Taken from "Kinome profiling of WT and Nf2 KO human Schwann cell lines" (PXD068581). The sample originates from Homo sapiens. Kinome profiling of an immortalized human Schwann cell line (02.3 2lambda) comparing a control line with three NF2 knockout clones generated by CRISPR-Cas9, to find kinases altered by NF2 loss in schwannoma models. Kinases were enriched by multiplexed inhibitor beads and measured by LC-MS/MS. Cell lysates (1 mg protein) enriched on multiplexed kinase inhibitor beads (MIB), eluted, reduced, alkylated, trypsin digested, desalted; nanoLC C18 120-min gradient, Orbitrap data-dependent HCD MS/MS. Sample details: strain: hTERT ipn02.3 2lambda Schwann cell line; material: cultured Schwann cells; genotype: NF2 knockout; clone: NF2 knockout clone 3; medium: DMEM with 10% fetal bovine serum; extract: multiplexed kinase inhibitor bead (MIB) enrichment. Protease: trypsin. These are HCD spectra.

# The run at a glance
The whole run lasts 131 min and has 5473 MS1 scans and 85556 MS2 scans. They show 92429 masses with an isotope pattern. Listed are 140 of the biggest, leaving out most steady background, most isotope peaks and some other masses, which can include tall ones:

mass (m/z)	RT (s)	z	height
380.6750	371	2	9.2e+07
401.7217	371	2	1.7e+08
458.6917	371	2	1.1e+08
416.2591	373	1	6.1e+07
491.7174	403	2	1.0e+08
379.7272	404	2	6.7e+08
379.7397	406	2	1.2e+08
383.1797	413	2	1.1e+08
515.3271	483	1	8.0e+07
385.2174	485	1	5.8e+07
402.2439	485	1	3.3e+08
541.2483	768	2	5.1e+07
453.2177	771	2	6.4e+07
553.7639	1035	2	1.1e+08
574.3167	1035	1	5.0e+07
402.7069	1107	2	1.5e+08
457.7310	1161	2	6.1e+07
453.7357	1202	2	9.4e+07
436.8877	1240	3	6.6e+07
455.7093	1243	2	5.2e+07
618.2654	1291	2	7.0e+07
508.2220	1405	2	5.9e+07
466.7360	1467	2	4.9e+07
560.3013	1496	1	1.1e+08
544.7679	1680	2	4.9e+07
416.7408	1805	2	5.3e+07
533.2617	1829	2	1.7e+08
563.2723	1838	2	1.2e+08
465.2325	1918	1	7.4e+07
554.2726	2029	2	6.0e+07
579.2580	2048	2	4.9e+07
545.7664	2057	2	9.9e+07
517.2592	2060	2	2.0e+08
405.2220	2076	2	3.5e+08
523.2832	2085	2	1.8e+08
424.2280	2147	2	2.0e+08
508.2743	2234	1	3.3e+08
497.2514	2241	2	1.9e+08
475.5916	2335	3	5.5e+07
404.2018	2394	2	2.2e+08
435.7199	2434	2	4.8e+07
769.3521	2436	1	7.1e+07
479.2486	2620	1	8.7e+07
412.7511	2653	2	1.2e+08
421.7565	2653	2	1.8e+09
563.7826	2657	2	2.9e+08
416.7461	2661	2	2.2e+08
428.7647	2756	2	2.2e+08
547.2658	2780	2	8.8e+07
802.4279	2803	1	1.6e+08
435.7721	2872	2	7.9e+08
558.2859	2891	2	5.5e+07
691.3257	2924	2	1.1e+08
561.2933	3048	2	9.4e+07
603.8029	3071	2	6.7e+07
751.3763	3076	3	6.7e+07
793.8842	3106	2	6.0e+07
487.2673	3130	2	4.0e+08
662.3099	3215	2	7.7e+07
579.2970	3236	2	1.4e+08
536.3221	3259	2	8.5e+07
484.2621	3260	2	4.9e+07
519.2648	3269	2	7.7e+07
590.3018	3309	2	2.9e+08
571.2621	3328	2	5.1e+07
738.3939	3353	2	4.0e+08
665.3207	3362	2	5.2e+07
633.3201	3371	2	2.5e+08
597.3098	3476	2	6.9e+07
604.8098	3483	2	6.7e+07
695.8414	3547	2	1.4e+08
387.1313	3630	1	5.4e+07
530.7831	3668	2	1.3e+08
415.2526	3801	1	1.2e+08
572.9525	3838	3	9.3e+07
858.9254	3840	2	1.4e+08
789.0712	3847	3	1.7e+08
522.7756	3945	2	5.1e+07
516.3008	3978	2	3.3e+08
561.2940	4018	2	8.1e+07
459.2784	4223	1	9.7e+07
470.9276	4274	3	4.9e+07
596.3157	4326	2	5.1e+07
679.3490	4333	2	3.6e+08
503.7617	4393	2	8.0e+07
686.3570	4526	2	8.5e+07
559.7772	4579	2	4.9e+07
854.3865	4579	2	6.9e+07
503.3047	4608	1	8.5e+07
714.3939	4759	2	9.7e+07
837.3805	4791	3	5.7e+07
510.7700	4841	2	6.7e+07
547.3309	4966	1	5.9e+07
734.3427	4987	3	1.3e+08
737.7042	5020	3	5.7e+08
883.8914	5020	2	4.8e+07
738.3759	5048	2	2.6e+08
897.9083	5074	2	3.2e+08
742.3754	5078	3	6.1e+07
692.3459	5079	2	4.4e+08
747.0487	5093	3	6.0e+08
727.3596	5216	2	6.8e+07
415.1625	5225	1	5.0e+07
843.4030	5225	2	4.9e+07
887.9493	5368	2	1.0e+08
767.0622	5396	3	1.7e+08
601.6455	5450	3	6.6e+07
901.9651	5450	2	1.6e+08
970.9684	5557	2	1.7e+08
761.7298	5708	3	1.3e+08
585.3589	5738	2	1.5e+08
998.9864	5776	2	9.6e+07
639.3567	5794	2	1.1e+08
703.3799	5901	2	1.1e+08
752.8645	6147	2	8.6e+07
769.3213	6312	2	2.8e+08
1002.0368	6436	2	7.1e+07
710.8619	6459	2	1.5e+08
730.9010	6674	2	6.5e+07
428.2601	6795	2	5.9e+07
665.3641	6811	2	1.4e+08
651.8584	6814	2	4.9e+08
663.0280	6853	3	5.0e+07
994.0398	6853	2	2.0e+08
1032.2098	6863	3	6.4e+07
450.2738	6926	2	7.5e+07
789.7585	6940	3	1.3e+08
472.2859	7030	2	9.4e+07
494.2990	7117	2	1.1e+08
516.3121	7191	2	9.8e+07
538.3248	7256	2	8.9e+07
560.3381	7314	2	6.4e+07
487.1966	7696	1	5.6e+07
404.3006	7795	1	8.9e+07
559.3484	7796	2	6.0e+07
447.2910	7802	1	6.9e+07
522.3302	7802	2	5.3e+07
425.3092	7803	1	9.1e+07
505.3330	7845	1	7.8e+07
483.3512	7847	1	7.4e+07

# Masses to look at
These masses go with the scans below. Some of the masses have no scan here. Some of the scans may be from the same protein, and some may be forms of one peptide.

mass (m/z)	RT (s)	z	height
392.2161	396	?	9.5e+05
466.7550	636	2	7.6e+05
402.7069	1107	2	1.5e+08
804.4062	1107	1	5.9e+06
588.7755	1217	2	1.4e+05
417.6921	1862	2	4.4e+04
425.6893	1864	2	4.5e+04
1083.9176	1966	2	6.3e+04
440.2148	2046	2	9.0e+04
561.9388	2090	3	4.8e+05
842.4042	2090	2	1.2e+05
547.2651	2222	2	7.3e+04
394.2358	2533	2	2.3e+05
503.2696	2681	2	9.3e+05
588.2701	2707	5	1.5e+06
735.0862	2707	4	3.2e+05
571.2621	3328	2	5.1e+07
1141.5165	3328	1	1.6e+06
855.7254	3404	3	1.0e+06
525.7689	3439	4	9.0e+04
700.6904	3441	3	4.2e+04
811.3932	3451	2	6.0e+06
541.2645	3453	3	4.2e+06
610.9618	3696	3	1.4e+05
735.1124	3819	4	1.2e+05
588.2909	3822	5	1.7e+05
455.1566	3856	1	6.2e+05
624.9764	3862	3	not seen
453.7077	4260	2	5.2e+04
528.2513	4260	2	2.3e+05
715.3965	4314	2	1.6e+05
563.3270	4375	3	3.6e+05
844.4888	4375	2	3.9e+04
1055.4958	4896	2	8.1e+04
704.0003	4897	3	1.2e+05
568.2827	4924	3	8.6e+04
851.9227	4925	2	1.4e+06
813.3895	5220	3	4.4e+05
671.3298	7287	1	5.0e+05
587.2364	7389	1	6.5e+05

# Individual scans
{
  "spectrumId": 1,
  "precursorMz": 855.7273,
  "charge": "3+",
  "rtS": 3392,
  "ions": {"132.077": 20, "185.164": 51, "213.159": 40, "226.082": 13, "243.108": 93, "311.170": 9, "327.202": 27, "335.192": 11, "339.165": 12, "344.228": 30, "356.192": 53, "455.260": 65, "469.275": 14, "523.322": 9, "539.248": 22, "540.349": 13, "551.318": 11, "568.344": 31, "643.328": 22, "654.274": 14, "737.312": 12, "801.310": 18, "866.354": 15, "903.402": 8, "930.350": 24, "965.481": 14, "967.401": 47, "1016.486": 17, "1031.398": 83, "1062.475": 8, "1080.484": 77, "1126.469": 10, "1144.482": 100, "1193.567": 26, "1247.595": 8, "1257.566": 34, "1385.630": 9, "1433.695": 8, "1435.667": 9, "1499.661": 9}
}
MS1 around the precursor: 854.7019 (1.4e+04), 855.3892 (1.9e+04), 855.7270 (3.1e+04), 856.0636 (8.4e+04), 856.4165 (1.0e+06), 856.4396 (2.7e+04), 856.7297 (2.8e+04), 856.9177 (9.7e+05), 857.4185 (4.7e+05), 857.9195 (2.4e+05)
Fragment ions:
  1247.595 y13
  1433.695 y15 +SV
  965.481 y20^2
Proposed peptide: MSGEC[+57.0215]APNVSVSVSTSHTTISGGGSR
Confidence: low
Other possibilities: none close
Protein: Keratin, type II cytoskeletal 1 (KRT1, P04264) (or a close relative), a common contaminant, if the peptide is right
Likely co-fragmented peptide: VINQILTEM[+15.9949]DGM[+15.9949]STK [z=2] - b2 213.159, b3 327.202, y3 335.192, b4 455.260, y5 539.248, b5 568.344, y6 654.274, y7 801.310, y8 930.350, y9 1031.398, y10 1144.482, y11 1257.566, y12 1385.630

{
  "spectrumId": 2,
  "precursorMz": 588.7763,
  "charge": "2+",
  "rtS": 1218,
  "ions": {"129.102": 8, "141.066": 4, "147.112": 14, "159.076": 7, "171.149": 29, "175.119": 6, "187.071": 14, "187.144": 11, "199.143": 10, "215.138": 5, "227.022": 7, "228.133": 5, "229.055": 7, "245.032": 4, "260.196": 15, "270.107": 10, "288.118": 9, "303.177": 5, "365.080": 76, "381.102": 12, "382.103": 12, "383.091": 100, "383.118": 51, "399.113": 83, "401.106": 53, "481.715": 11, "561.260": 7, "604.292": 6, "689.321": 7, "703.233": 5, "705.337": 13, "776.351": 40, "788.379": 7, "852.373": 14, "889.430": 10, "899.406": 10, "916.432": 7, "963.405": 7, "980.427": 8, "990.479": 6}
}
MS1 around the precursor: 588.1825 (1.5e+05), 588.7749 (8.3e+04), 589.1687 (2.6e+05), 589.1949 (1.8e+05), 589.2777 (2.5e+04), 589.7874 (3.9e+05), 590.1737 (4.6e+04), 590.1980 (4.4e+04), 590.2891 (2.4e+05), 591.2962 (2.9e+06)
Fragment ions:
  175.119 y1 +R
  303.177 y2 +Q
  561.260 y4 +EE
  689.321 y5 +Q
  776.351 y6 +S
  889.430 y7 +L
  990.479 y8 +T
  187.071 b2 +GE
  288.118 b3 +T
  270.107 b3-H2O
  159.076 a2
Proposed peptide: GETLSQEEQR
Confidence: very high
Other possibilities: none close
Protein: Choline/ethanolamine kinase (CHKB, Q9Y259)

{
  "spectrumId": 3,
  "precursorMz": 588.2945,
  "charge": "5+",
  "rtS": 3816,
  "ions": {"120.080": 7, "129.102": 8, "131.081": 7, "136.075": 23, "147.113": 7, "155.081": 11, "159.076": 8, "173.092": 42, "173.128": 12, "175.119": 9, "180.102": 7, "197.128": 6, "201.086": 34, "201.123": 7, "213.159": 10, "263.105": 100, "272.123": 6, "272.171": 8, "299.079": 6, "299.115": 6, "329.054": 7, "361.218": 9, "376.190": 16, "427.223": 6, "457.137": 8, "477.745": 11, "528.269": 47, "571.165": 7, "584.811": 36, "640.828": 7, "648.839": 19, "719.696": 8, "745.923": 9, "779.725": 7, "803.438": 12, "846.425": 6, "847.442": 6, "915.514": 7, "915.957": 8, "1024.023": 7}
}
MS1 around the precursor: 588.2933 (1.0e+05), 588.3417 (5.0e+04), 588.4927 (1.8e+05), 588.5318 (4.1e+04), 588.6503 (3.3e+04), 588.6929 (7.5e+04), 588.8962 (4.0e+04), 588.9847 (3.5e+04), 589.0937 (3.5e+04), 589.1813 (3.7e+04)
Fragment ions:
  175.119 y1 +R
  361.218 y3 +SV
  477.745 y9^2
  528.269 y10^2 +T
  584.811 y11^2 +I
  648.839 y12^2 +Q
  915.957 y16^2
  779.725 y20^3
  846.425 y22^3 +SL
  201.086 b2 +AE
  272.123 b3 +A
  173.092 a2
  173.128 internal SL-CO
  201.123 internal SL
  136.075 imm. Y
Proposed peptide: AEAESLYQSKYEELQITAGRHGDSVR
Confidence: high
Other possibilities: none close
Protein: Keratin, type II cytoskeletal 1 (KRT1, P04264) (or a close relative), a common contaminant

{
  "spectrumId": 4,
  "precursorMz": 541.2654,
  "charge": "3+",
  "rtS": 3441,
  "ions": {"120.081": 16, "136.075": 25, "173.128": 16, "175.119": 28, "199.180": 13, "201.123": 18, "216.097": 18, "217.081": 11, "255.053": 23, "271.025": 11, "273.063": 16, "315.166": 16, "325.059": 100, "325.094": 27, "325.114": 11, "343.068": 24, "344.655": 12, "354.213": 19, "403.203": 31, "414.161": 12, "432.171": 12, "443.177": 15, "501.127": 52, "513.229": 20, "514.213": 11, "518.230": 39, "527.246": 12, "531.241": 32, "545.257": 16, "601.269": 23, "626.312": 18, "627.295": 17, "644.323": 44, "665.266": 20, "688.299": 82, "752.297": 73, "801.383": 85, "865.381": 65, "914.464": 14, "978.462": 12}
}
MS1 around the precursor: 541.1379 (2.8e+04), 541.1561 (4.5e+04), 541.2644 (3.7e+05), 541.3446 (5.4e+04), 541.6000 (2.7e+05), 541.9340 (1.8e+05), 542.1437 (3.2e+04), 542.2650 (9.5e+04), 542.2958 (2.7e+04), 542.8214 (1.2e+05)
Fragment ions:
  175.119 y1 +R
  403.203 y3 +NN
  518.230 y4 +D
  665.266 y5 +M[+15.9949]
  752.297 y6 +S
  865.381 y7 +L
  978.462 y8 +I
  201.123 b2 +IS
  545.257 b5 +ETN
  644.323 b6 +V
  601.269 y5-CH4SO
  688.299 y6-CH4SO
  801.383 y7-CH4SO
  914.464 y8-CH4SO
  527.246 b5-H2O
  626.312 b6-H2O
  627.295 b6-NH3
  173.128 a2
  315.166 internal TNV
  432.171 internal SETN
Proposed peptide: ISETNVILSM[+15.9949]DNNR
Confidence: very high
Other possibilities: none close
Protein: Keratin, type II cytoskeletal 1 (KRT1, P04264) (or a close relative), a common contaminant

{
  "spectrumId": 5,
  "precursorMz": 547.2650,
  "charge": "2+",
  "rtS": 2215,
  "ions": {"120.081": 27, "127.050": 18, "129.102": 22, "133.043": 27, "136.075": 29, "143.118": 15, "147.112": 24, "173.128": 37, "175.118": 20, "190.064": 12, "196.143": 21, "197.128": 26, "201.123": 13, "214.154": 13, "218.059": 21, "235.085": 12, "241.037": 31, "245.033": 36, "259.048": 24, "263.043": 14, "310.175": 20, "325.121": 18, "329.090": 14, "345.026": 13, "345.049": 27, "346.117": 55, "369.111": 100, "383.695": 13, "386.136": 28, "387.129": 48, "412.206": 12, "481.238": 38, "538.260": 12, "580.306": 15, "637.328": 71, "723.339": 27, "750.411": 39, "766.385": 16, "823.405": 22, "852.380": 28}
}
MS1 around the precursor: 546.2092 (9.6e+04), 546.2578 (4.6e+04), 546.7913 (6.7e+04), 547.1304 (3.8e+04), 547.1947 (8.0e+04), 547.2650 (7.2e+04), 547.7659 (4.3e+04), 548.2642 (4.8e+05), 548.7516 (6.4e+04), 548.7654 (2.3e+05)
Fragment ions:
  175.118 y1 +R
  723.339 y7
  852.380 y8 +E
  214.154 a2
  538.260 p-H2O^2
  120.081 imm. F
Proposed peptide: QLESGGFEAR
Confidence: high
Other possibilities: none close
Protein: Exocyst complex component 8 (EXOC8, Q8IYI6)
Likely co-fragmented peptide: C[+57.0215]GQLGVGNYK [z=2] - y1 147.112, b2 218.059, y2 310.175, b3 346.117, y4 481.238, y5 580.306, y6 637.328, y7 750.411

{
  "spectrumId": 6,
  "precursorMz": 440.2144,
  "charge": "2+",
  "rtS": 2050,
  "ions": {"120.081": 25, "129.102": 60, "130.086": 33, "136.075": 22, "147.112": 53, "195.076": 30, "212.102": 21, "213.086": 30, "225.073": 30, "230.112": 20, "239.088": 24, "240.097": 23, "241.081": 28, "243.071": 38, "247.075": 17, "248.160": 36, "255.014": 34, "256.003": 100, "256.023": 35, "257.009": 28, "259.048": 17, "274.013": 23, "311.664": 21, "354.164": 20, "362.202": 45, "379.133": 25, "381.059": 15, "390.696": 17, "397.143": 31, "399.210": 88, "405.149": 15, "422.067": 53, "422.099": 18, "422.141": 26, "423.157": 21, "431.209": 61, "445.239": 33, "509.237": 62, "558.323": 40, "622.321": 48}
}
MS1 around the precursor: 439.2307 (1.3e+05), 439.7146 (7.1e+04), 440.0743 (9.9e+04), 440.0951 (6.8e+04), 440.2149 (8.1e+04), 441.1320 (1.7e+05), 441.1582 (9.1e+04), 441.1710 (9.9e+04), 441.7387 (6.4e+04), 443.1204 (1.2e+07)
Fragment ions:
  147.112 y1 +K
  248.160 y2 +T
  362.202 y3 +N
  509.237 y4 +M[+15.9949]
  622.321 y5 +L
  311.664 y5^2
  129.102 y1-H2O
  130.086 y1-NH3
  445.239 y4-CH4SO
  558.323 y5-CH4SO
  240.097 b2-H2O
  241.081 b2-NH3
  354.164 b3-NH3
  230.112 a2
  431.209 p-H2O^2
Proposed peptide: QELM[+15.9949]NTK
Confidence: very high
Other possibilities: none close
Protein: Keratin, type II cytoskeletal 1 (KRT1, P04264) (or a close relative), a common contaminant

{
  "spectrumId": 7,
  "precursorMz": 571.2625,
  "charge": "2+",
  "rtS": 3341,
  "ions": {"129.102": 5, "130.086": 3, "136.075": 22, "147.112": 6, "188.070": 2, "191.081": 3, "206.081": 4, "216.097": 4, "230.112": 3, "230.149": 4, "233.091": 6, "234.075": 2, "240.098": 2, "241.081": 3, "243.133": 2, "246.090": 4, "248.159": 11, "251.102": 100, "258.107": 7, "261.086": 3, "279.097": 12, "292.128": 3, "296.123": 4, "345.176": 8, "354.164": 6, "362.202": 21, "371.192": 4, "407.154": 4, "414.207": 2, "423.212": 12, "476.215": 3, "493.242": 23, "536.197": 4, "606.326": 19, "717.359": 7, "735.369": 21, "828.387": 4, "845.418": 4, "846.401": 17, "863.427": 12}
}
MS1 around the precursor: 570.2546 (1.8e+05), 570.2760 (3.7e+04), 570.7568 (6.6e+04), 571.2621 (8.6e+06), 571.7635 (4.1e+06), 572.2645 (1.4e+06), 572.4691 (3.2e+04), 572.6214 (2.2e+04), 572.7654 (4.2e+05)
Against scan 6, this peptide measures about 262.10 Da heavier. Recurring here: that scan's y1, y2 and y3.
Fragment ions:
  147.112 y1 +K
  248.159 y2 +T
  362.202 y3 +N
  493.242 y4 +M
  606.326 y5 +L
  735.369 y6 +E
  863.427 y7 +Q
  279.097 b2 +DY
  407.154 b3 +Q
  536.197 b4 +E
  129.102 y1-H2O
  130.086 y1-NH3
  230.149 y2-H2O
  345.176 y3-NH3
  476.215 y4-NH3
  717.359 y6-H2O
  845.418 y7-H2O
  846.401 y7-NH3
  423.212 y7-H2O^2
  261.086 b2-H2O
  251.102 a2
  216.097 internal NT
  230.112 internal QE-CO
  240.098 internal QE-H2O
  243.133 internal EL
  246.090 internal MN
  258.107 internal QE
  292.128 internal YQ
  371.192 internal QEL
  136.075 imm. Y
Proposed peptide: DYQELMNTK
Confidence: very high
Other possibilities: none close
Protein: Keratin, type II cytoskeletal 1 (KRT1, P04264) (or a close relative), a common contaminant

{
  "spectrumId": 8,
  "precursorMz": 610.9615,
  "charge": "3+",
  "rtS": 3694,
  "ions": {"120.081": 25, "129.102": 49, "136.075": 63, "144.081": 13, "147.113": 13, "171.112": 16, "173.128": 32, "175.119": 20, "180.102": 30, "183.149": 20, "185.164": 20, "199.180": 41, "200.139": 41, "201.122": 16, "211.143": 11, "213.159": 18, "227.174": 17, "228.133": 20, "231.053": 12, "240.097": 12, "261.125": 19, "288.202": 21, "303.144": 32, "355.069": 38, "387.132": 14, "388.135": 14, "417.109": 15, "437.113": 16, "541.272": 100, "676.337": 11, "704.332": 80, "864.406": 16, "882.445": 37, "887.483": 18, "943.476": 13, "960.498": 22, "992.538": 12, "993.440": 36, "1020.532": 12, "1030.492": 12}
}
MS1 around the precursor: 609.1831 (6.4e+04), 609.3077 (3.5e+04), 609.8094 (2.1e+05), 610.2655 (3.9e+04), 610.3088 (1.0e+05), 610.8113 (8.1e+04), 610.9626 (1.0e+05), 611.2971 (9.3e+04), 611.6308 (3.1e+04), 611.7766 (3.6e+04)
Fragment ions:
  303.144 y2 +HF
  541.272 b5
  704.332 b6 +Y
  1030.492 b9 +PTQ
  676.337 a6
  120.081 imm. F
  136.075 imm. Y
Proposed peptide: ARPTDYPTQEQQLHF
Confidence: moderate
Other possibilities: none close
Protein: Choline/ethanolamine kinase (CHKB, Q9Y259), if the peptide is right

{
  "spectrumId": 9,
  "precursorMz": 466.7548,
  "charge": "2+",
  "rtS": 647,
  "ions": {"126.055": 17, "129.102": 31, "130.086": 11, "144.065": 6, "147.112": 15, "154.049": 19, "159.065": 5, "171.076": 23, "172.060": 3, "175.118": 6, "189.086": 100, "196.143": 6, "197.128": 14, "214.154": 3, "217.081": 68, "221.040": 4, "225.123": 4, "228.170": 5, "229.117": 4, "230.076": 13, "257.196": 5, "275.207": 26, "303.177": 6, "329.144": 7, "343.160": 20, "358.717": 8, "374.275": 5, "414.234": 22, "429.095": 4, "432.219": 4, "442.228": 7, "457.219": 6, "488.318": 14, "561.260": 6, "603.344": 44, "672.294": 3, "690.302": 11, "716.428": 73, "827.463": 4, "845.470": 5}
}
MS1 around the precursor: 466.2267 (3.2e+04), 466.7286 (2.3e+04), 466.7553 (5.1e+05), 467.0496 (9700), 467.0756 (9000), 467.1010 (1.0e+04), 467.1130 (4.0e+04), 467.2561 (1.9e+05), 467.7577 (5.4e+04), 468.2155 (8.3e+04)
Fragment ions:
  147.112 y1 +K
  275.207 y2 +K
  374.275 y3 +V
  488.318 y4 +N
  603.344 y5 +D
  716.428 y6 +I
  358.717 y6^2
  845.470 y7 +E
  217.081 b2 +SE
  129.102 y1-H2O
  130.086 y1-NH3
  257.196 y2-H2O
  827.463 y7-H2O
  414.234 y7-H2O^2
  189.086 a2
  228.170 internal VK
  229.117 internal ID
  230.076 internal DN
  329.144 internal DNV
  343.160 internal IDN
  442.228 internal IDNV
Proposed peptide: SEIDNVKK
Confidence: very high
Other possibilities: none close
Protein: Keratin, type II cytoskeletal 1 (KRT1, P04264) (or a close relative), a common contaminant

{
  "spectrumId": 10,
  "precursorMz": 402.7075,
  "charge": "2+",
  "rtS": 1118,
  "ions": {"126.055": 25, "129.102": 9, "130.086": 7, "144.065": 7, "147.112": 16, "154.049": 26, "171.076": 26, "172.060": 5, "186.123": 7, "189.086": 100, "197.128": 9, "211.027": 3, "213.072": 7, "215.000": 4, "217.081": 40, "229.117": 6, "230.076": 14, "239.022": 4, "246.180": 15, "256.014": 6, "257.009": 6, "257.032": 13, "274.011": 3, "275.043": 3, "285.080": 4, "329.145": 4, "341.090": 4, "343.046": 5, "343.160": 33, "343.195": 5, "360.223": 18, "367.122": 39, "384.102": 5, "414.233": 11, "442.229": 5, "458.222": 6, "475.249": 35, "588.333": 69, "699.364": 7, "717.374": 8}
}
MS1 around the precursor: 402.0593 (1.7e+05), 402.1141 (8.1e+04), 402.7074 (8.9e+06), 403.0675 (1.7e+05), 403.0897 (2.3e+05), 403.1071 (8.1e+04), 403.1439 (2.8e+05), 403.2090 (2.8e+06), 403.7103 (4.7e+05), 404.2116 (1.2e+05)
Relative to scan 9, the neutral mass is about 128.09 Da lighter. Shared peaks include that scan's b2 and y1. Moved by the same mass: scan 9's y3 to 246.180 (y2 here), y4 to 360.223 (y3 here), y5 to 475.249 (y4 here), y6 to 588.333 (y5 here), y7 to 717.374 (y6 here).
Fragment ions:
  147.112 y1 +K
  246.180 y2 +V
  360.223 y3 +N
  475.249 y4 +D
  588.333 y5 +I
  717.374 y6 +E
  217.081 b2 +SE
  129.102 y1-H2O
  130.086 y1-NH3
  343.195 y3-NH3
  458.222 y4-NH3
  699.364 y6-H2O
  189.086 a2
  229.117 internal ID
  230.076 internal DN
  329.145 internal DNV
  343.160 internal IDN
  442.229 internal IDNV
Proposed peptide: SEIDNVK
Confidence: very high
Other possibilities: none close
Protein: Keratin, type II cytoskeletal 1 (KRT1, P04264) (or a close relative), a common contaminant

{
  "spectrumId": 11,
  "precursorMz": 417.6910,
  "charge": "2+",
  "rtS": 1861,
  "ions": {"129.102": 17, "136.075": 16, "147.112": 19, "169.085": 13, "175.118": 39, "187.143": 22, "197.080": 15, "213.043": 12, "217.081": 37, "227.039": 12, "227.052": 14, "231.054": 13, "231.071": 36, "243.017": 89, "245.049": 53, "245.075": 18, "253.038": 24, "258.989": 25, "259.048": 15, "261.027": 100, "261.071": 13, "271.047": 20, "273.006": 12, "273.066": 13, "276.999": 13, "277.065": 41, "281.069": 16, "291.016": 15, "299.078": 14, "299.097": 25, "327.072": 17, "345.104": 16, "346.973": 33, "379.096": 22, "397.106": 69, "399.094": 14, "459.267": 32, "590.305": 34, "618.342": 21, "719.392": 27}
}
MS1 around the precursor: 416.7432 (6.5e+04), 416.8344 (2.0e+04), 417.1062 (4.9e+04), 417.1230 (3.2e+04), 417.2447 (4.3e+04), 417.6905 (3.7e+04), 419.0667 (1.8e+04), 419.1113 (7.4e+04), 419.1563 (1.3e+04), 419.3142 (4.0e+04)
Fragment ions:
  175.118 y1 +R
  459.267 y4 +GNL
  590.305 y5 +M
  245.075 b2 +DE
  217.081 a2
Proposed peptide: DEMGNLR
Confidence: high
Other possibilities: none close
Protein: Choline/ethanolamine kinase (CHKB, Q9Y259)

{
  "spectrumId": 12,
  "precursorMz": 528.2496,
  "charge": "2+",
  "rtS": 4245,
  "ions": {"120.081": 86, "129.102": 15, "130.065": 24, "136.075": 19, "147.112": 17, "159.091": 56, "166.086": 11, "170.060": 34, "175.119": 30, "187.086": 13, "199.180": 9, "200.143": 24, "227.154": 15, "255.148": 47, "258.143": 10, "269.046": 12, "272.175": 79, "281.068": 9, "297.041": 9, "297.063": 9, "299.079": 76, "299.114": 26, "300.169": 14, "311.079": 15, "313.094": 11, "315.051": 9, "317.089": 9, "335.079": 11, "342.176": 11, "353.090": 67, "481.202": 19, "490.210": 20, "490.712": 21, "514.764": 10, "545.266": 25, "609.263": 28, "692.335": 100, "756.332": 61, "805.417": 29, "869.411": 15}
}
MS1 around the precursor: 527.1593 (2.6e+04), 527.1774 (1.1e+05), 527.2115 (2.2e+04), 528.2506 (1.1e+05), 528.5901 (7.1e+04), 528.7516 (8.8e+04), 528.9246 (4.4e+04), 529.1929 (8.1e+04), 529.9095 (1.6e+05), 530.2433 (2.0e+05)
Fragment ions:
  175.119 y1 +R
  609.263 y5
  756.332 y6 +F
  869.411 y7 +L
  300.169 b2 +WL
  545.266 y5-CH4SO
  692.335 y6-CH4SO
  805.417 y7-CH4SO
  272.175 a2
  120.081 imm. F
  159.091 imm. W
Proposed peptide: WLFGTM[+15.9949]ER
Confidence: very high
Other possibilities: none close
Protein: Choline/ethanolamine kinase (CHKB, Q9Y259)

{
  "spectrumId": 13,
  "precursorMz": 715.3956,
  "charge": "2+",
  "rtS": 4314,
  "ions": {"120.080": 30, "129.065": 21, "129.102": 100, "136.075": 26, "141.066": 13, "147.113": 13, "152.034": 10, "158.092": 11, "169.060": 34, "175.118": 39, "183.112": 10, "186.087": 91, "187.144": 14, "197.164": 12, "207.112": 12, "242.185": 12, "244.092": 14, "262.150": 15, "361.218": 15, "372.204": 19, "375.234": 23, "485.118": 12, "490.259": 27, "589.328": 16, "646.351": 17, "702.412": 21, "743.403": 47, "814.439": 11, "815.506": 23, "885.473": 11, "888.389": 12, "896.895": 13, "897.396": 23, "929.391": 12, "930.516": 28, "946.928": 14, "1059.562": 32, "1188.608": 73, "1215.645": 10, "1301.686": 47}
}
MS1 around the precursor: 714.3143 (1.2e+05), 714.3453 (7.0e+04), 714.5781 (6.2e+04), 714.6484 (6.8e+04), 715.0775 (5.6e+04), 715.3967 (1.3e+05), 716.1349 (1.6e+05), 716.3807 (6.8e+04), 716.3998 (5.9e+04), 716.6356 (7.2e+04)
Fragment ions:
  175.118 y1 +R
  262.150 y2 +S
  361.218 y3 +V
  490.259 y4 +E
  589.328 y5 +V
  702.412 y6 +L
  930.516 y8 +DL
  1059.562 y9 +E
  1188.608 y10 +E
  1301.686 y11 +L
  242.185 b2 +KL
  158.092 y1-NH3
Proposed peptide: KLEEDLLVEVSR
Confidence: very high
Other possibilities: none close
Protein: Choline/ethanolamine kinase (CHKB, Q9Y259)

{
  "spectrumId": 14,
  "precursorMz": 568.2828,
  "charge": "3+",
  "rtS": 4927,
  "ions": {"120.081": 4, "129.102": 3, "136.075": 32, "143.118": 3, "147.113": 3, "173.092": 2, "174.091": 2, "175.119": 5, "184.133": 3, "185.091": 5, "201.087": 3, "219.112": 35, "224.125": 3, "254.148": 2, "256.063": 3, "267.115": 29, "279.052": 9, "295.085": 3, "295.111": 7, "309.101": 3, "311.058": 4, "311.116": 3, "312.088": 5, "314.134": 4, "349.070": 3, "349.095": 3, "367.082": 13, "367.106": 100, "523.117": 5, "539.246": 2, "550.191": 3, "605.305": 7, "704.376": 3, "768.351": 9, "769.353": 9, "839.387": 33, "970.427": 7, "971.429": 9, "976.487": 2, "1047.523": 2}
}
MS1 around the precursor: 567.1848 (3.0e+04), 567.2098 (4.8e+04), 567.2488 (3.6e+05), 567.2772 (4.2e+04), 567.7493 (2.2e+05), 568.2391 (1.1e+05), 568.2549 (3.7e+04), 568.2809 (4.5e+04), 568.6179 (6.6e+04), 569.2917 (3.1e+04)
Fragment ions:
  147.113 y1 +K
  605.305 y6
  704.376 y7 +V
  976.487 y11
  1047.523 y12 +A
  185.091 b2 +[+42.0106]-AA
  314.134 b3 +E
  129.102 y1-H2O
  539.246 b6-H2O
Proposed peptide: [+42.0106]-AAEATAVAGSGAVGGC[+57.0215]LAK
Confidence: high
Other possibilities: none close
Protein: Choline/ethanolamine kinase (CHKB, Q9Y259)

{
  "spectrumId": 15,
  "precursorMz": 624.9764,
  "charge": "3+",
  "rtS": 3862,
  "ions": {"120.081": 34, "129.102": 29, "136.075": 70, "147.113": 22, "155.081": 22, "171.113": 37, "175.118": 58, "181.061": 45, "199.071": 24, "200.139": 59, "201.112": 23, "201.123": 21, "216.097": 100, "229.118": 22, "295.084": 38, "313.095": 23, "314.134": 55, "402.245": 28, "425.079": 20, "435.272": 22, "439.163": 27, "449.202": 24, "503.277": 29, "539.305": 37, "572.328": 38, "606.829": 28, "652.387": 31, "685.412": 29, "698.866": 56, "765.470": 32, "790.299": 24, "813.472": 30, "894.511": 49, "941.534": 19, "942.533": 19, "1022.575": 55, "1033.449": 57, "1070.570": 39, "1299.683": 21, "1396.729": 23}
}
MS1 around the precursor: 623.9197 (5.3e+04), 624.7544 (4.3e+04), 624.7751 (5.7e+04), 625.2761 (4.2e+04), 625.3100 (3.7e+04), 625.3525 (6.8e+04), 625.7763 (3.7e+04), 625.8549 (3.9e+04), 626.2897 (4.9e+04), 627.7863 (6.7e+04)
Fragment ions:
  175.118 y1 +R
  435.272 y3 +FI
  572.328 y4 +H
  685.412 y5 +L
  813.472 y6 +Q
  941.534 y7 +Q
  1070.570 y8 +E
  1299.683 y10 +TQ
  1396.729 y11 +P
  698.866 y11^2
  314.134 b3 +PTD
  171.113 a2
  120.081 imm. F
  136.075 imm. Y
  942.533 y7 13C
Proposed peptide: PTDYPTQEQQLHFIR
Confidence: very high
Other possibilities: none close
Protein: Choline/ethanolamine kinase (CHKB, Q9Y259)

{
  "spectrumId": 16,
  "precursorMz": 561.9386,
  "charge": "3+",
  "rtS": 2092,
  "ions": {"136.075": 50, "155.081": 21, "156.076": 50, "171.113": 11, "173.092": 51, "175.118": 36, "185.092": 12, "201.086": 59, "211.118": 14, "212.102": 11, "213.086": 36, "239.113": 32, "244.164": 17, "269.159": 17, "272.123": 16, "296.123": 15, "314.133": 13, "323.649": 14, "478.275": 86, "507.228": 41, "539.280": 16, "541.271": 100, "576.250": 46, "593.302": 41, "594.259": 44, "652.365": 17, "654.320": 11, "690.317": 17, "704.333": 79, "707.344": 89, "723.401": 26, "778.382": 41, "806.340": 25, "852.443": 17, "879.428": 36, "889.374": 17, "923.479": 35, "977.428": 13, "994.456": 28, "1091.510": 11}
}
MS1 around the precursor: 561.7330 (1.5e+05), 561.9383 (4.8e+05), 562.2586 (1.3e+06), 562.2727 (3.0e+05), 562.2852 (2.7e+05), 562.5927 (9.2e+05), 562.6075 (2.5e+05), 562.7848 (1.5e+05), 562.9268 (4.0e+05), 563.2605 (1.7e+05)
Fragment ions:
  156.076 y1 +H
  269.159 y2 +L
  654.320 y5 +EQQ
  541.271 b5
  704.333 b6 +Y
  211.118 b2-NH3
  296.123 internal PTD-H2O
  314.133 internal PTD
  136.075 imm. Y
Proposed peptide: ARPTDYPTQEQQLH
Confidence: high
Other possibilities: none close
Protein: Choline/ethanolamine kinase (CHKB, Q9Y259)

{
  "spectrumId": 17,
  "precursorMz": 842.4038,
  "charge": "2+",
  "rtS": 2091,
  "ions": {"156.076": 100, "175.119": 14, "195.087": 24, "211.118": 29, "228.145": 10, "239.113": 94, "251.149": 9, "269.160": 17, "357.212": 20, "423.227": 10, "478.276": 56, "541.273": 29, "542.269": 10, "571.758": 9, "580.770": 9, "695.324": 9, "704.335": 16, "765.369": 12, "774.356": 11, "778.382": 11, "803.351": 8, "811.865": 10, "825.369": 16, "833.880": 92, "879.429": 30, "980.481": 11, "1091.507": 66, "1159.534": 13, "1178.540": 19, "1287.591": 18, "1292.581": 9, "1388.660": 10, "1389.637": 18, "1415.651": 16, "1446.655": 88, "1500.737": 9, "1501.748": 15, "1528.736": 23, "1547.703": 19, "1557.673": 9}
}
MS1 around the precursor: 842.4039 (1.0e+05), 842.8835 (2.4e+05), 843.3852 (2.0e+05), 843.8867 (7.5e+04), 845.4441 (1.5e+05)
Same neutral mass as scan 16, in a different charge state and at about the same time. The peaks in common include scan 16's b5, b6, y1 and y2.
Fragment ions:
  156.076 y1 +H
  269.160 y2 +L
  980.481 y8
  228.145 b2 +AR
  541.273 b5 +PTD
  704.335 b6 +Y
  1159.534 b10
  1287.591 b11 +Q
  1415.651 b12 +Q
  1528.736 b13 +L
  251.149 y2-H2O
  211.118 b2-NH3
  571.758 b10-NH3^2
  1500.737 a13
  1501.748 a13 13C
Proposed peptide: ARPTDYPTQEQQLH
Confidence: very high
Other possibilities: none close
Protein: Choline/ethanolamine kinase (CHKB, Q9Y259)

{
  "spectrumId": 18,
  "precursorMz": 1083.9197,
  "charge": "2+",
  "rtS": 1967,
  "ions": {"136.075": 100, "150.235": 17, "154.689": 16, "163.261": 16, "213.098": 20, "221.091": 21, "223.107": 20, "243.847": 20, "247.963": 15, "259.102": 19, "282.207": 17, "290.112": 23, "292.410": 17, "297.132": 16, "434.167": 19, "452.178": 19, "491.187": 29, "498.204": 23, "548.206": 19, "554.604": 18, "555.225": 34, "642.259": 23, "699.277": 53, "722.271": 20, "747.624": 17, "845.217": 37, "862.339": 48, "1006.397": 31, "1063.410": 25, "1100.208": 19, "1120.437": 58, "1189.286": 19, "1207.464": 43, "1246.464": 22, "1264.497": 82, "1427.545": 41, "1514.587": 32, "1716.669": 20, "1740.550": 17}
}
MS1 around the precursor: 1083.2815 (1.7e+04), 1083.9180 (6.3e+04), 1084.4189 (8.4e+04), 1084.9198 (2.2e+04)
Fragment ions:
  213.098 y2 +HG
  498.204 y7
  555.225 y8 +G
  642.259 y9 +S
  699.277 y10 +G
  862.339 y11 +Y
  1006.397 y13 +GS
  1063.410 y14 +G
  1120.437 y15 +G
  1207.464 y16 +S
  1264.497 y17 +G
  1427.545 y18 +Y
  1514.587 y19 +S
  452.178 b5
  1246.464 y17-H2O
  290.112 b3-H2O
  434.167 b5-H2O
  491.187 b6-H2O
  548.206 b7-H2O
  722.271 b9-H2O
  221.091 internal YG
  259.102 internal GSGG
  136.075 imm. Y
Proposed peptide: GSYGSGGSSYGSGGGSYGSGGGGGGHG
Confidence: very high
Other possibilities: none close
Protein: Keratin, type II cytoskeletal 1 (KRT1, P04264) (or a close relative), a common contaminant

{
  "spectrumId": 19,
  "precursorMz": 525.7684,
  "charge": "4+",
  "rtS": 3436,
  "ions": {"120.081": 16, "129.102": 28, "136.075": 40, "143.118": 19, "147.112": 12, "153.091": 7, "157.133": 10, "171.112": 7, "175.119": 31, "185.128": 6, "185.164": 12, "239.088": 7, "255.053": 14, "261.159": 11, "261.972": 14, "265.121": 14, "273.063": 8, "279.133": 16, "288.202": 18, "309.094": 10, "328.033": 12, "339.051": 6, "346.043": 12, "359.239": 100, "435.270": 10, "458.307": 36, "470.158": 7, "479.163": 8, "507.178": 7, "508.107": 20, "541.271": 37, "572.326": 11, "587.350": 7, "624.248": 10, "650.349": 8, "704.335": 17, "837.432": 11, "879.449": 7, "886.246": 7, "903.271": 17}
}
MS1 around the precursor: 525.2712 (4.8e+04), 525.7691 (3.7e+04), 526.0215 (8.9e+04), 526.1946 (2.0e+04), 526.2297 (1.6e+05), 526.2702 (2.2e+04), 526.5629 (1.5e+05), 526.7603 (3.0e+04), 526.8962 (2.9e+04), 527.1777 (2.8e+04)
Relative to scan 15, this peptide measures about 227.14 Da heavier. Recurring here: that scan's y1, y3 and y4. Shifted by that mass: that scan's b3 to 541.271 (b5 here).
Fragment ions:
  175.119 y1 +R
  288.202 y2 +I
  435.270 y3 +F
  572.326 y4 +H
  541.271 b5
  704.335 b6 +Y
  120.081 imm. F
  136.075 imm. Y
Proposed peptide: ARPTDYPTQEQQLHFIR
Confidence: high
Other possibilities: none close
Protein: Choline/ethanolamine kinase (CHKB, Q9Y259)

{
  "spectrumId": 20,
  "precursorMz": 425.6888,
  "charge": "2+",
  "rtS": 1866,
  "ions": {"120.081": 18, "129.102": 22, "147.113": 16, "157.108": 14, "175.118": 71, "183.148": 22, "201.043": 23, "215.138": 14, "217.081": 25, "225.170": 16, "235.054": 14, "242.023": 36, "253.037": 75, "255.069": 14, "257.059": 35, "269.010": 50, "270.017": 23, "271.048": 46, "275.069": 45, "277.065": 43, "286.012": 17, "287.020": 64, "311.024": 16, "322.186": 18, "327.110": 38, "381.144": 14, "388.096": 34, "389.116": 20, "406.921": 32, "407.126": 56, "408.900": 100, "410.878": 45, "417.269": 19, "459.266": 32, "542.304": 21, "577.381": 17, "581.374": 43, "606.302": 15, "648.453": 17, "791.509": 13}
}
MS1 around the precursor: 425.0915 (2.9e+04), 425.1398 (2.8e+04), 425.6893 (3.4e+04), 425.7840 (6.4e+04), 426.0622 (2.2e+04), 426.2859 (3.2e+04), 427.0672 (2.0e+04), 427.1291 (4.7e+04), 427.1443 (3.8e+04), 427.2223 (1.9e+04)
Compared with scan 11, this peptide measures about 16.00 Da heavier. Shared peaks include scan 11's y1 and y4. Shifted by that mass: that scan's y5 to 606.302.
Fragment ions:
  175.118 y1 +R
  459.266 y4 +GNL
  606.302 y5 +M[+15.9949]
  157.108 y1-H2O
  542.304 y5-CH4SO
  217.081 a2
Proposed peptide: DEM[+15.9949]GNLR
Confidence: high
Other possibilities: none close
Protein: Choline/ethanolamine kinase (CHKB, Q9Y259)

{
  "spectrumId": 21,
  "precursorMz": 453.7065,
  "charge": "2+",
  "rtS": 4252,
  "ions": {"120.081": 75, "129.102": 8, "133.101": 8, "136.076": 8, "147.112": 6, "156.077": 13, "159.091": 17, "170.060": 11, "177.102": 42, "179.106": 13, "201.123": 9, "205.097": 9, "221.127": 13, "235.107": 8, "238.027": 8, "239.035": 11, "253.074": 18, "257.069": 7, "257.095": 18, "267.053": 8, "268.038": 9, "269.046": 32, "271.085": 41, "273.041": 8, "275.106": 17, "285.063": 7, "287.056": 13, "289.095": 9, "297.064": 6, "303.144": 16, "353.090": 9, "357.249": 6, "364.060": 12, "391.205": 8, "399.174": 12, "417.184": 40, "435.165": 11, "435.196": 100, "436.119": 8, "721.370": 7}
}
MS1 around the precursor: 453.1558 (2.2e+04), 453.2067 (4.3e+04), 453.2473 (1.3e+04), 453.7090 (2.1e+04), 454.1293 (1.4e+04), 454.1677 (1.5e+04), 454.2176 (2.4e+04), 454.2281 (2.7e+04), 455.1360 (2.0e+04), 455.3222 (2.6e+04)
Fragment ions: no ion series assigned
Proposed peptide: no confident match

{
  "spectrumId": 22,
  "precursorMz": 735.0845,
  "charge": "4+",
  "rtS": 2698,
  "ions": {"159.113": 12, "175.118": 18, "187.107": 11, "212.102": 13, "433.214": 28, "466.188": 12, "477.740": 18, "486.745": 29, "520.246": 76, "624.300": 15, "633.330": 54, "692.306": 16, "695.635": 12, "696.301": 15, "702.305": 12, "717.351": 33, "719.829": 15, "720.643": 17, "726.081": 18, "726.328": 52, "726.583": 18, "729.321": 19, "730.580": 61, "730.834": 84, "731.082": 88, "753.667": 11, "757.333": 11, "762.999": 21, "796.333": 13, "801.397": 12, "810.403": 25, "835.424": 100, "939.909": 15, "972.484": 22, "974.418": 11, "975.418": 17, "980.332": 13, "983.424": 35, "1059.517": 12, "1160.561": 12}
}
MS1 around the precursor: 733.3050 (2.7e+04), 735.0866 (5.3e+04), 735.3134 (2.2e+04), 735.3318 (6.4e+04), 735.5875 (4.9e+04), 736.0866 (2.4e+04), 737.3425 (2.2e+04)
Fragment ions:
  175.118 y1 +R
  433.214 y5
  520.246 y6 +S
  633.330 y7 +I
  835.424 y9 +TT
  972.484 y10 +H
  486.745 y10^2
  1059.517 y11 +S
  1160.561 y12 +T
  624.300 y13^2 +S
  717.351 y15^2 +SV
  810.403 y17^2 +SV
  939.909 b18^2
  983.424 b19^2 +S
  477.740 y10-H2O^2
  801.397 y17-H2O^2
  730.580 p-H2O^4
  730.834 p-NH3^4
  159.113 internal VS-CO
  187.107 internal VS
  212.102 internal PN
  731.082 p-NH3^4 13C
Proposed peptide: ESRMSGEC[+57.0215]APNVSVSVSTSHTTISGGGSR
Confidence: high
Other possibilities: none close
Protein: Keratin, type II cytoskeletal 1 (KRT1, P04264) (or a close relative), a common contaminant

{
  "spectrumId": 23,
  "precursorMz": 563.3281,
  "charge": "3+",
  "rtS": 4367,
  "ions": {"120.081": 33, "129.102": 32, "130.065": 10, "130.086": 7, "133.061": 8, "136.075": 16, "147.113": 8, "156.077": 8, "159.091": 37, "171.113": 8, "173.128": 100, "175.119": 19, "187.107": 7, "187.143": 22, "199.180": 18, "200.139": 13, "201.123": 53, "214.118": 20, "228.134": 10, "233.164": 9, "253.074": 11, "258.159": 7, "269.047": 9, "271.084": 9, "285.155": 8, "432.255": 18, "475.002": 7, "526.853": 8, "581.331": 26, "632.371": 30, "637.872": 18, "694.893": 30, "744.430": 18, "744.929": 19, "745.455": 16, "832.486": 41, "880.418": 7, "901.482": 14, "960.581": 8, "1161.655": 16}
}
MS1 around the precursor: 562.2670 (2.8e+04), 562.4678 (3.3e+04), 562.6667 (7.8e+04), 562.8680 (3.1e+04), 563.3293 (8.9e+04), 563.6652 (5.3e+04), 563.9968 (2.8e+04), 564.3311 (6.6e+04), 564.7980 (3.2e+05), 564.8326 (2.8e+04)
Fragment ions:
  175.119 y1 +R
  432.255 y4 +SVA
  632.371 y6 +SI
  745.455 y7 +I
  832.486 y8 +S
  960.581 y9 +K
  1161.655 y12 +GGS
  581.331 y12^2
  637.872 y13^2 +L
  694.893 y14^2 +N
  744.430 y15^2 +V
  201.123 b2 +SL
  173.128 a2
  171.113 internal LG
  187.107 internal SV
  200.139 internal NL-CO
  214.118 internal VN
  228.134 internal NL
  285.155 internal NLG
  744.929 y15^2 13C
Proposed peptide: SLVNLGGSKSISISVAR
Confidence: very high
Other possibilities: none close
Protein: Keratin, type II cytoskeletal 1 (KRT1, P04264) (or a close relative), a common contaminant

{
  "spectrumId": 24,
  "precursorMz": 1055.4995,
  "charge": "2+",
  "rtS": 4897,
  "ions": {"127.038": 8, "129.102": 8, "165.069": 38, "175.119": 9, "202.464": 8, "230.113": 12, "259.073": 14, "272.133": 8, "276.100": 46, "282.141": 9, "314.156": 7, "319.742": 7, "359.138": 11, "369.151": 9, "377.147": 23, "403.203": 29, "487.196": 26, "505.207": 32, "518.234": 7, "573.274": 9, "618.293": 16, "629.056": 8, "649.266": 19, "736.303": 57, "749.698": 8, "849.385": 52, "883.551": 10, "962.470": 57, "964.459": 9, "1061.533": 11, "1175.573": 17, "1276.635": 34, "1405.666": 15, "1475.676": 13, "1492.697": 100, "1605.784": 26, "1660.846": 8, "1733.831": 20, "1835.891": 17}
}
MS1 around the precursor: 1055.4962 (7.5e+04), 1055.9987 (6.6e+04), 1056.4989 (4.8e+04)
Against scan 4, this peptide measures about 488.21 Da heavier. Shared peaks include scan 4's y1, y3 and y4.
Fragment ions:
  175.119 y1 +R
  403.203 y3 +NN
  518.234 y4 +D
  649.266 y5 +M
  736.303 y6 +S
  849.385 y7 +L
  962.470 y8 +I
  1061.533 y9 +V
  1175.573 y10 +N
  1276.635 y11 +T
  1405.666 y12 +E
  1492.697 y13 +S
  1605.784 y14 +I
  1733.831 y15 +Q
  276.100 b2 +M[+15.9949]Q
  377.147 b3 +T
  505.207 b4 +Q
  618.293 b5 +I
  272.133 y2-NH3
  1475.676 y13-NH3
  259.073 b2-NH3
  359.138 b3-H2O
  487.196 b4-H2O
  230.113 internal QT
Proposed peptide: M[+15.9949]QTQISETNVILSMDNNR
Confidence: very high
Other possibilities: none close
Protein: Keratin, type II cytoskeletal 1 (KRT1, P04264) (or a close relative), a common contaminant

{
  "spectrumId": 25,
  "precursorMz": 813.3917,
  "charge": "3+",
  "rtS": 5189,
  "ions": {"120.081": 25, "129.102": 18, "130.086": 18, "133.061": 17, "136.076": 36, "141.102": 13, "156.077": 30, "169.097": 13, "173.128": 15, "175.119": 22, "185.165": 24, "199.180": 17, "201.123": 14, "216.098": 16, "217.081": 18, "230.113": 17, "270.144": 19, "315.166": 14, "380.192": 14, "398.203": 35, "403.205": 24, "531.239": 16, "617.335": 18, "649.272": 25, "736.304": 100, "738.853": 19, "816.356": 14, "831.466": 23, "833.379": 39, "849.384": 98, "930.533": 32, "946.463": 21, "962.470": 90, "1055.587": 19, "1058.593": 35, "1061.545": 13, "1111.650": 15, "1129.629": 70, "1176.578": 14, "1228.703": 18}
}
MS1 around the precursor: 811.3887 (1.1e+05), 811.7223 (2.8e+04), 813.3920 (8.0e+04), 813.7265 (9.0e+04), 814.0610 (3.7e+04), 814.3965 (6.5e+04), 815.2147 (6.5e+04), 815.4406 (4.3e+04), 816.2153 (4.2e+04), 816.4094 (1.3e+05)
Compared with scan 24, this peptide measures about 328.17 Da heavier. Shared peaks include scan 24's y1, y3, y5, y6, y7, y8 and y9. Moved by the same mass: scan 24's b4 to 833.379 (b7 here), b5 to 946.463 (b8 here).
Fragment ions:
  175.119 y1 +R
  403.205 y3 +NN
  649.272 y5 +MD
  736.304 y6 +S
  849.384 y7 +L
  962.470 y8 +I
  1061.545 y9 +V
  201.123 b2 +LS
  833.379 b7
  946.463 b8 +I
  816.356 b7-NH3
  173.128 a2
  216.098 internal SQ
  217.081 internal SE
  230.113 internal QT
  315.166 internal TNV
Proposed peptide: LSQM[+15.9949]QTQISETNVILSMDNNR
Confidence: very high
Other possibilities: none close
Protein: Keratin, type II cytoskeletal 1 (KRT1, P04264) (or a close relative), a common contaminant

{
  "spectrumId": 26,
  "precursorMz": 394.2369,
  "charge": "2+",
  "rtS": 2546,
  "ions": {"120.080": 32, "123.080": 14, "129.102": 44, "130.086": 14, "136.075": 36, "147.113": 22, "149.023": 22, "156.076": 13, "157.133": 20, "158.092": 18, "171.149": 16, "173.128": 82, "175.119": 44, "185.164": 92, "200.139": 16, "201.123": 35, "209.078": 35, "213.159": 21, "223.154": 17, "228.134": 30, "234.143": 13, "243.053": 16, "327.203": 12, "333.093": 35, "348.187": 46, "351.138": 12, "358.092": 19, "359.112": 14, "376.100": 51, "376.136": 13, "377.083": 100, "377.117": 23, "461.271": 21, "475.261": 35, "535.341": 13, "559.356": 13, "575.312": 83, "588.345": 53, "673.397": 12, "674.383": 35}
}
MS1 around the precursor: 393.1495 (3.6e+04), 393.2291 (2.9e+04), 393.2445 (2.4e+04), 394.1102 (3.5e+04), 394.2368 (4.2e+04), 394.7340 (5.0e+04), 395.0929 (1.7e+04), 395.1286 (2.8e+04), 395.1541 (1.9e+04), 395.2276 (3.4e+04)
Fragment ions:
  147.113 y1 +K
  234.143 y2 +S
  348.187 y4 +GG
  461.271 y5 +L
  575.312 y6 +N
  674.383 y7 +V
  213.159 b2 +LV
  327.203 b3 +N
  129.102 y1-H2O
  130.086 y1-NH3
  185.164 a2
  228.134 internal LGG
Proposed peptide: LVNLGGSK
Confidence: very high
Other possibilities: none close
Protein: Keratin, type II cytoskeletal 1 (KRT1, P04264) (or a close relative), a common contaminant

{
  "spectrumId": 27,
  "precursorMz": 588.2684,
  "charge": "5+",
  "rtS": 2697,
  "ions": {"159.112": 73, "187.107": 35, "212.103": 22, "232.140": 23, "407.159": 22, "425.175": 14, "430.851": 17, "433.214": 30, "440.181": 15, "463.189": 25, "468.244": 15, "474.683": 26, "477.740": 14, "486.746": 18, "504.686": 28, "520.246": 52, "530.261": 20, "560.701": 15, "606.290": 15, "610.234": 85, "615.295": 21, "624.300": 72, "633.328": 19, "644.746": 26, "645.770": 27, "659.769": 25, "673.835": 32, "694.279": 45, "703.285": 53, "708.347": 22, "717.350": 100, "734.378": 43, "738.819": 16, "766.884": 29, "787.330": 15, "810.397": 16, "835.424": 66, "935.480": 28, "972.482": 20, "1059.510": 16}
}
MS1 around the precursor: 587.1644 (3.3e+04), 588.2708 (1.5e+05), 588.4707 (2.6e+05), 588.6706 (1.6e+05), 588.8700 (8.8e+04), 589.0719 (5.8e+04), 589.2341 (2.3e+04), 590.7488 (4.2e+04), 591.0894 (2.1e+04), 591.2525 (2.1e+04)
Same neutral mass as scan 22, at another charge and at about the same time. Recurring here: that scan's y7, y9, y10, y10^2, y11, y13^2, y15^2 and y17^2.
Fragment ions:
  433.214 y5
  520.246 y6 +S
  633.328 y7 +I
  734.378 y8 +T
  835.424 y9 +T
  972.482 y10 +H
  486.746 y10^2
  1059.510 y11 +S
  530.261 y11^2
  624.300 y13^2 +ST
  673.835 y14^2 +V
  717.350 y15^2 +S
  766.884 y16^2 +V
  810.397 y17^2 +S
  659.769 b12^2
  703.285 b13^2 +S
  477.740 y10-H2O^2
  615.295 y13-H2O^2
  708.347 y15-H2O^2
  694.279 b13-H2O^2
  787.330 b15-H2O^2
  159.112 internal VS-CO
  187.107 internal VS
  212.103 internal PN
Proposed peptide: ESRMSGEC[+57.0215]APNVSVSVSTSHTTISGGGSR
Confidence: high
Other possibilities: none close
Protein: Keratin, type II cytoskeletal 1 (KRT1, P04264) (or a close relative), a common contaminant

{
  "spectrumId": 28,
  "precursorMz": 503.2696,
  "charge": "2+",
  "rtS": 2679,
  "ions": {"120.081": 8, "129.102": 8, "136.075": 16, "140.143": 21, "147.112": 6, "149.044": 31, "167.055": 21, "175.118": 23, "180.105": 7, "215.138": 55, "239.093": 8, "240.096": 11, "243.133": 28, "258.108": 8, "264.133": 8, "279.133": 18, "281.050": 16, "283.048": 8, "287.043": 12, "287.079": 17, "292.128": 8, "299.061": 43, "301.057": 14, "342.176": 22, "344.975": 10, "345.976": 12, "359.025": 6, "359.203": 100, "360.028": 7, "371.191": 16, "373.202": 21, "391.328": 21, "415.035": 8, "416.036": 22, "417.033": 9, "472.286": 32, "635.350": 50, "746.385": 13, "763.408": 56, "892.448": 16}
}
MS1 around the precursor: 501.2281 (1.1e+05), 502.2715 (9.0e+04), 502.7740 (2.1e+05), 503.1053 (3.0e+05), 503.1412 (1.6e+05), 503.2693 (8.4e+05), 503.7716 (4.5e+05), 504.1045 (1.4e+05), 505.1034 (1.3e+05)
Fragment ions:
  175.118 y1 +R
  359.203 y3 +PS
  472.286 y4 +I
  635.350 y5 +Y
  763.408 y6 +Q
  892.448 y7 +E
  243.133 b2 +LE
  371.191 b3 +Q
  342.176 y3-NH3
  746.385 y6-NH3
  373.202 y6-H2O^2
  215.138 a2
  240.096 internal EQ-H2O
  258.108 internal EQ
  264.133 internal QY-CO
  292.128 internal QY
  136.075 imm. Y
Proposed peptide: LEQYIPSR
Confidence: very high
Other possibilities: none close
Protein: Choline/ethanolamine kinase (CHKB, Q9Y259)

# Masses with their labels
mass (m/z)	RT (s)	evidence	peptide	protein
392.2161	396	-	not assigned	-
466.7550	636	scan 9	SEIDNVKK	KRT1 (or a close relative), a contaminant
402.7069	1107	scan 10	SEIDNVK	KRT1 (or a close relative), a contaminant
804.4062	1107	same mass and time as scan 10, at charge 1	SEIDNVK	KRT1 (or a close relative), a contaminant
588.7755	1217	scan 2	GETLSQEEQR	CHKB
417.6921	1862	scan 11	DEMGNLR	CHKB
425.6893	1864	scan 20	DEM[+15.9949]GNLR	CHKB
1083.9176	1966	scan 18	GSYGSGGSSYGSGGGSYGSGGGGGGHG	KRT1 (or a close relative), a contaminant
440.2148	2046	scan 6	QELM[+15.9949]NTK	KRT1 (or a close relative), a contaminant
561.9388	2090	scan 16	ARPTDYPTQEQQLH	CHKB
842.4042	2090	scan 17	ARPTDYPTQEQQLH	CHKB
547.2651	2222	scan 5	QLESGGFEAR	EXOC8
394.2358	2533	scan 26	LVNLGGSK	KRT1 (or a close relative), a contaminant
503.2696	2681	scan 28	LEQYIPSR	CHKB
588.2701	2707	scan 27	ESRMSGEC[+57.0215]APNVSVSVSTSHTTISGGGSR	KRT1 (or a close relative), a contaminant
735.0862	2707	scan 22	ESRMSGEC[+57.0215]APNVSVSVSTSHTTISGGGSR	KRT1 (or a close relative), a contaminant
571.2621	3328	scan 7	DYQELMNTK	KRT1 (or a close relative), a contaminant
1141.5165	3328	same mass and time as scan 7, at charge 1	DYQELMNTK	KRT1 (or a close relative), a contaminant
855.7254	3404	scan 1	MSGEC[+57.0215]APNVSVSVSTSHTTISGGGSR (uncertain)	KRT1 (or a close relative), a contaminant, if the peptide is right
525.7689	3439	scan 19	ARPTDYPTQEQQLHFIR	CHKB
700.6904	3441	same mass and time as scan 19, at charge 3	ARPTDYPTQEQQLHFIR	CHKB
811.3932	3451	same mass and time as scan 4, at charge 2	ISETNVILSM[+15.9949]DNNR	KRT1 (or a close relative), a contaminant
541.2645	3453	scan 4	ISETNVILSM[+15.9949]DNNR	KRT1 (or a close relative), a contaminant
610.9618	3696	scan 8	ARPTDYPTQEQQLHF (uncertain)	CHKB, if the peptide is right
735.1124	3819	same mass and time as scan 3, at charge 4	AEAESLYQSKYEELQITAGRHGDSVR	KRT1 (or a close relative), a contaminant
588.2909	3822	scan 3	AEAESLYQSKYEELQITAGRHGDSVR	KRT1 (or a close relative), a contaminant
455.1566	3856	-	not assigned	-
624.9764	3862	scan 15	PTDYPTQEQQLHFIR	CHKB
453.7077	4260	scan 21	not assigned	-
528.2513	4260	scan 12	WLFGTM[+15.9949]ER	CHKB
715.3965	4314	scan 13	KLEEDLLVEVSR	CHKB
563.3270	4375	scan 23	SLVNLGGSKSISISVAR	KRT1 (or a close relative), a contaminant
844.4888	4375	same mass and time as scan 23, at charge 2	SLVNLGGSKSISISVAR	KRT1 (or a close relative), a contaminant
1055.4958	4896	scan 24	M[+15.9949]QTQISETNVILSMDNNR	KRT1 (or a close relative), a contaminant
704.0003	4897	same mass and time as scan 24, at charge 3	M[+15.9949]QTQISETNVILSMDNNR	KRT1 (or a close relative), a contaminant
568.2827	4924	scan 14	[+42.0106]-AAEATAVAGSGAVGGC[+57.0215]LAK	CHKB
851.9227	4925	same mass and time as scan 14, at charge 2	[+42.0106]-AAEATAVAGSGAVGGC[+57.0215]LAK	CHKB
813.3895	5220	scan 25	LSQM[+15.9949]QTQISETNVILSMDNNR	KRT1 (or a close relative), a contaminant
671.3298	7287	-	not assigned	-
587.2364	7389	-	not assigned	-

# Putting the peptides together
- Scans 2, 11, 12, 13, 14, 15, 16, 17, 19, 20 and 28: 9 peptides of Choline/ethanolamine kinase (CHKB, Q9Y259). These scans cover residues 2-20, 144-151, 187-194, 220-226, 298-314 and 323-344 of its 395 residues. Scan 8 may belong here too.
- Scans 3, 4, 6, 7, 9, 10, 18, 22, 23, 24, 25, 26 and 27: 12 peptides of Keratin, type II cytoskeletal 1 (KRT1, P04264), a common contaminant. These scans cover residues 66-82, 323-343, 367-392, 410-417, 464-472, 490-518 and 550-576 of its 644 residues. 1 of the peptides could also come from a close relative. Scan 1 may belong here too.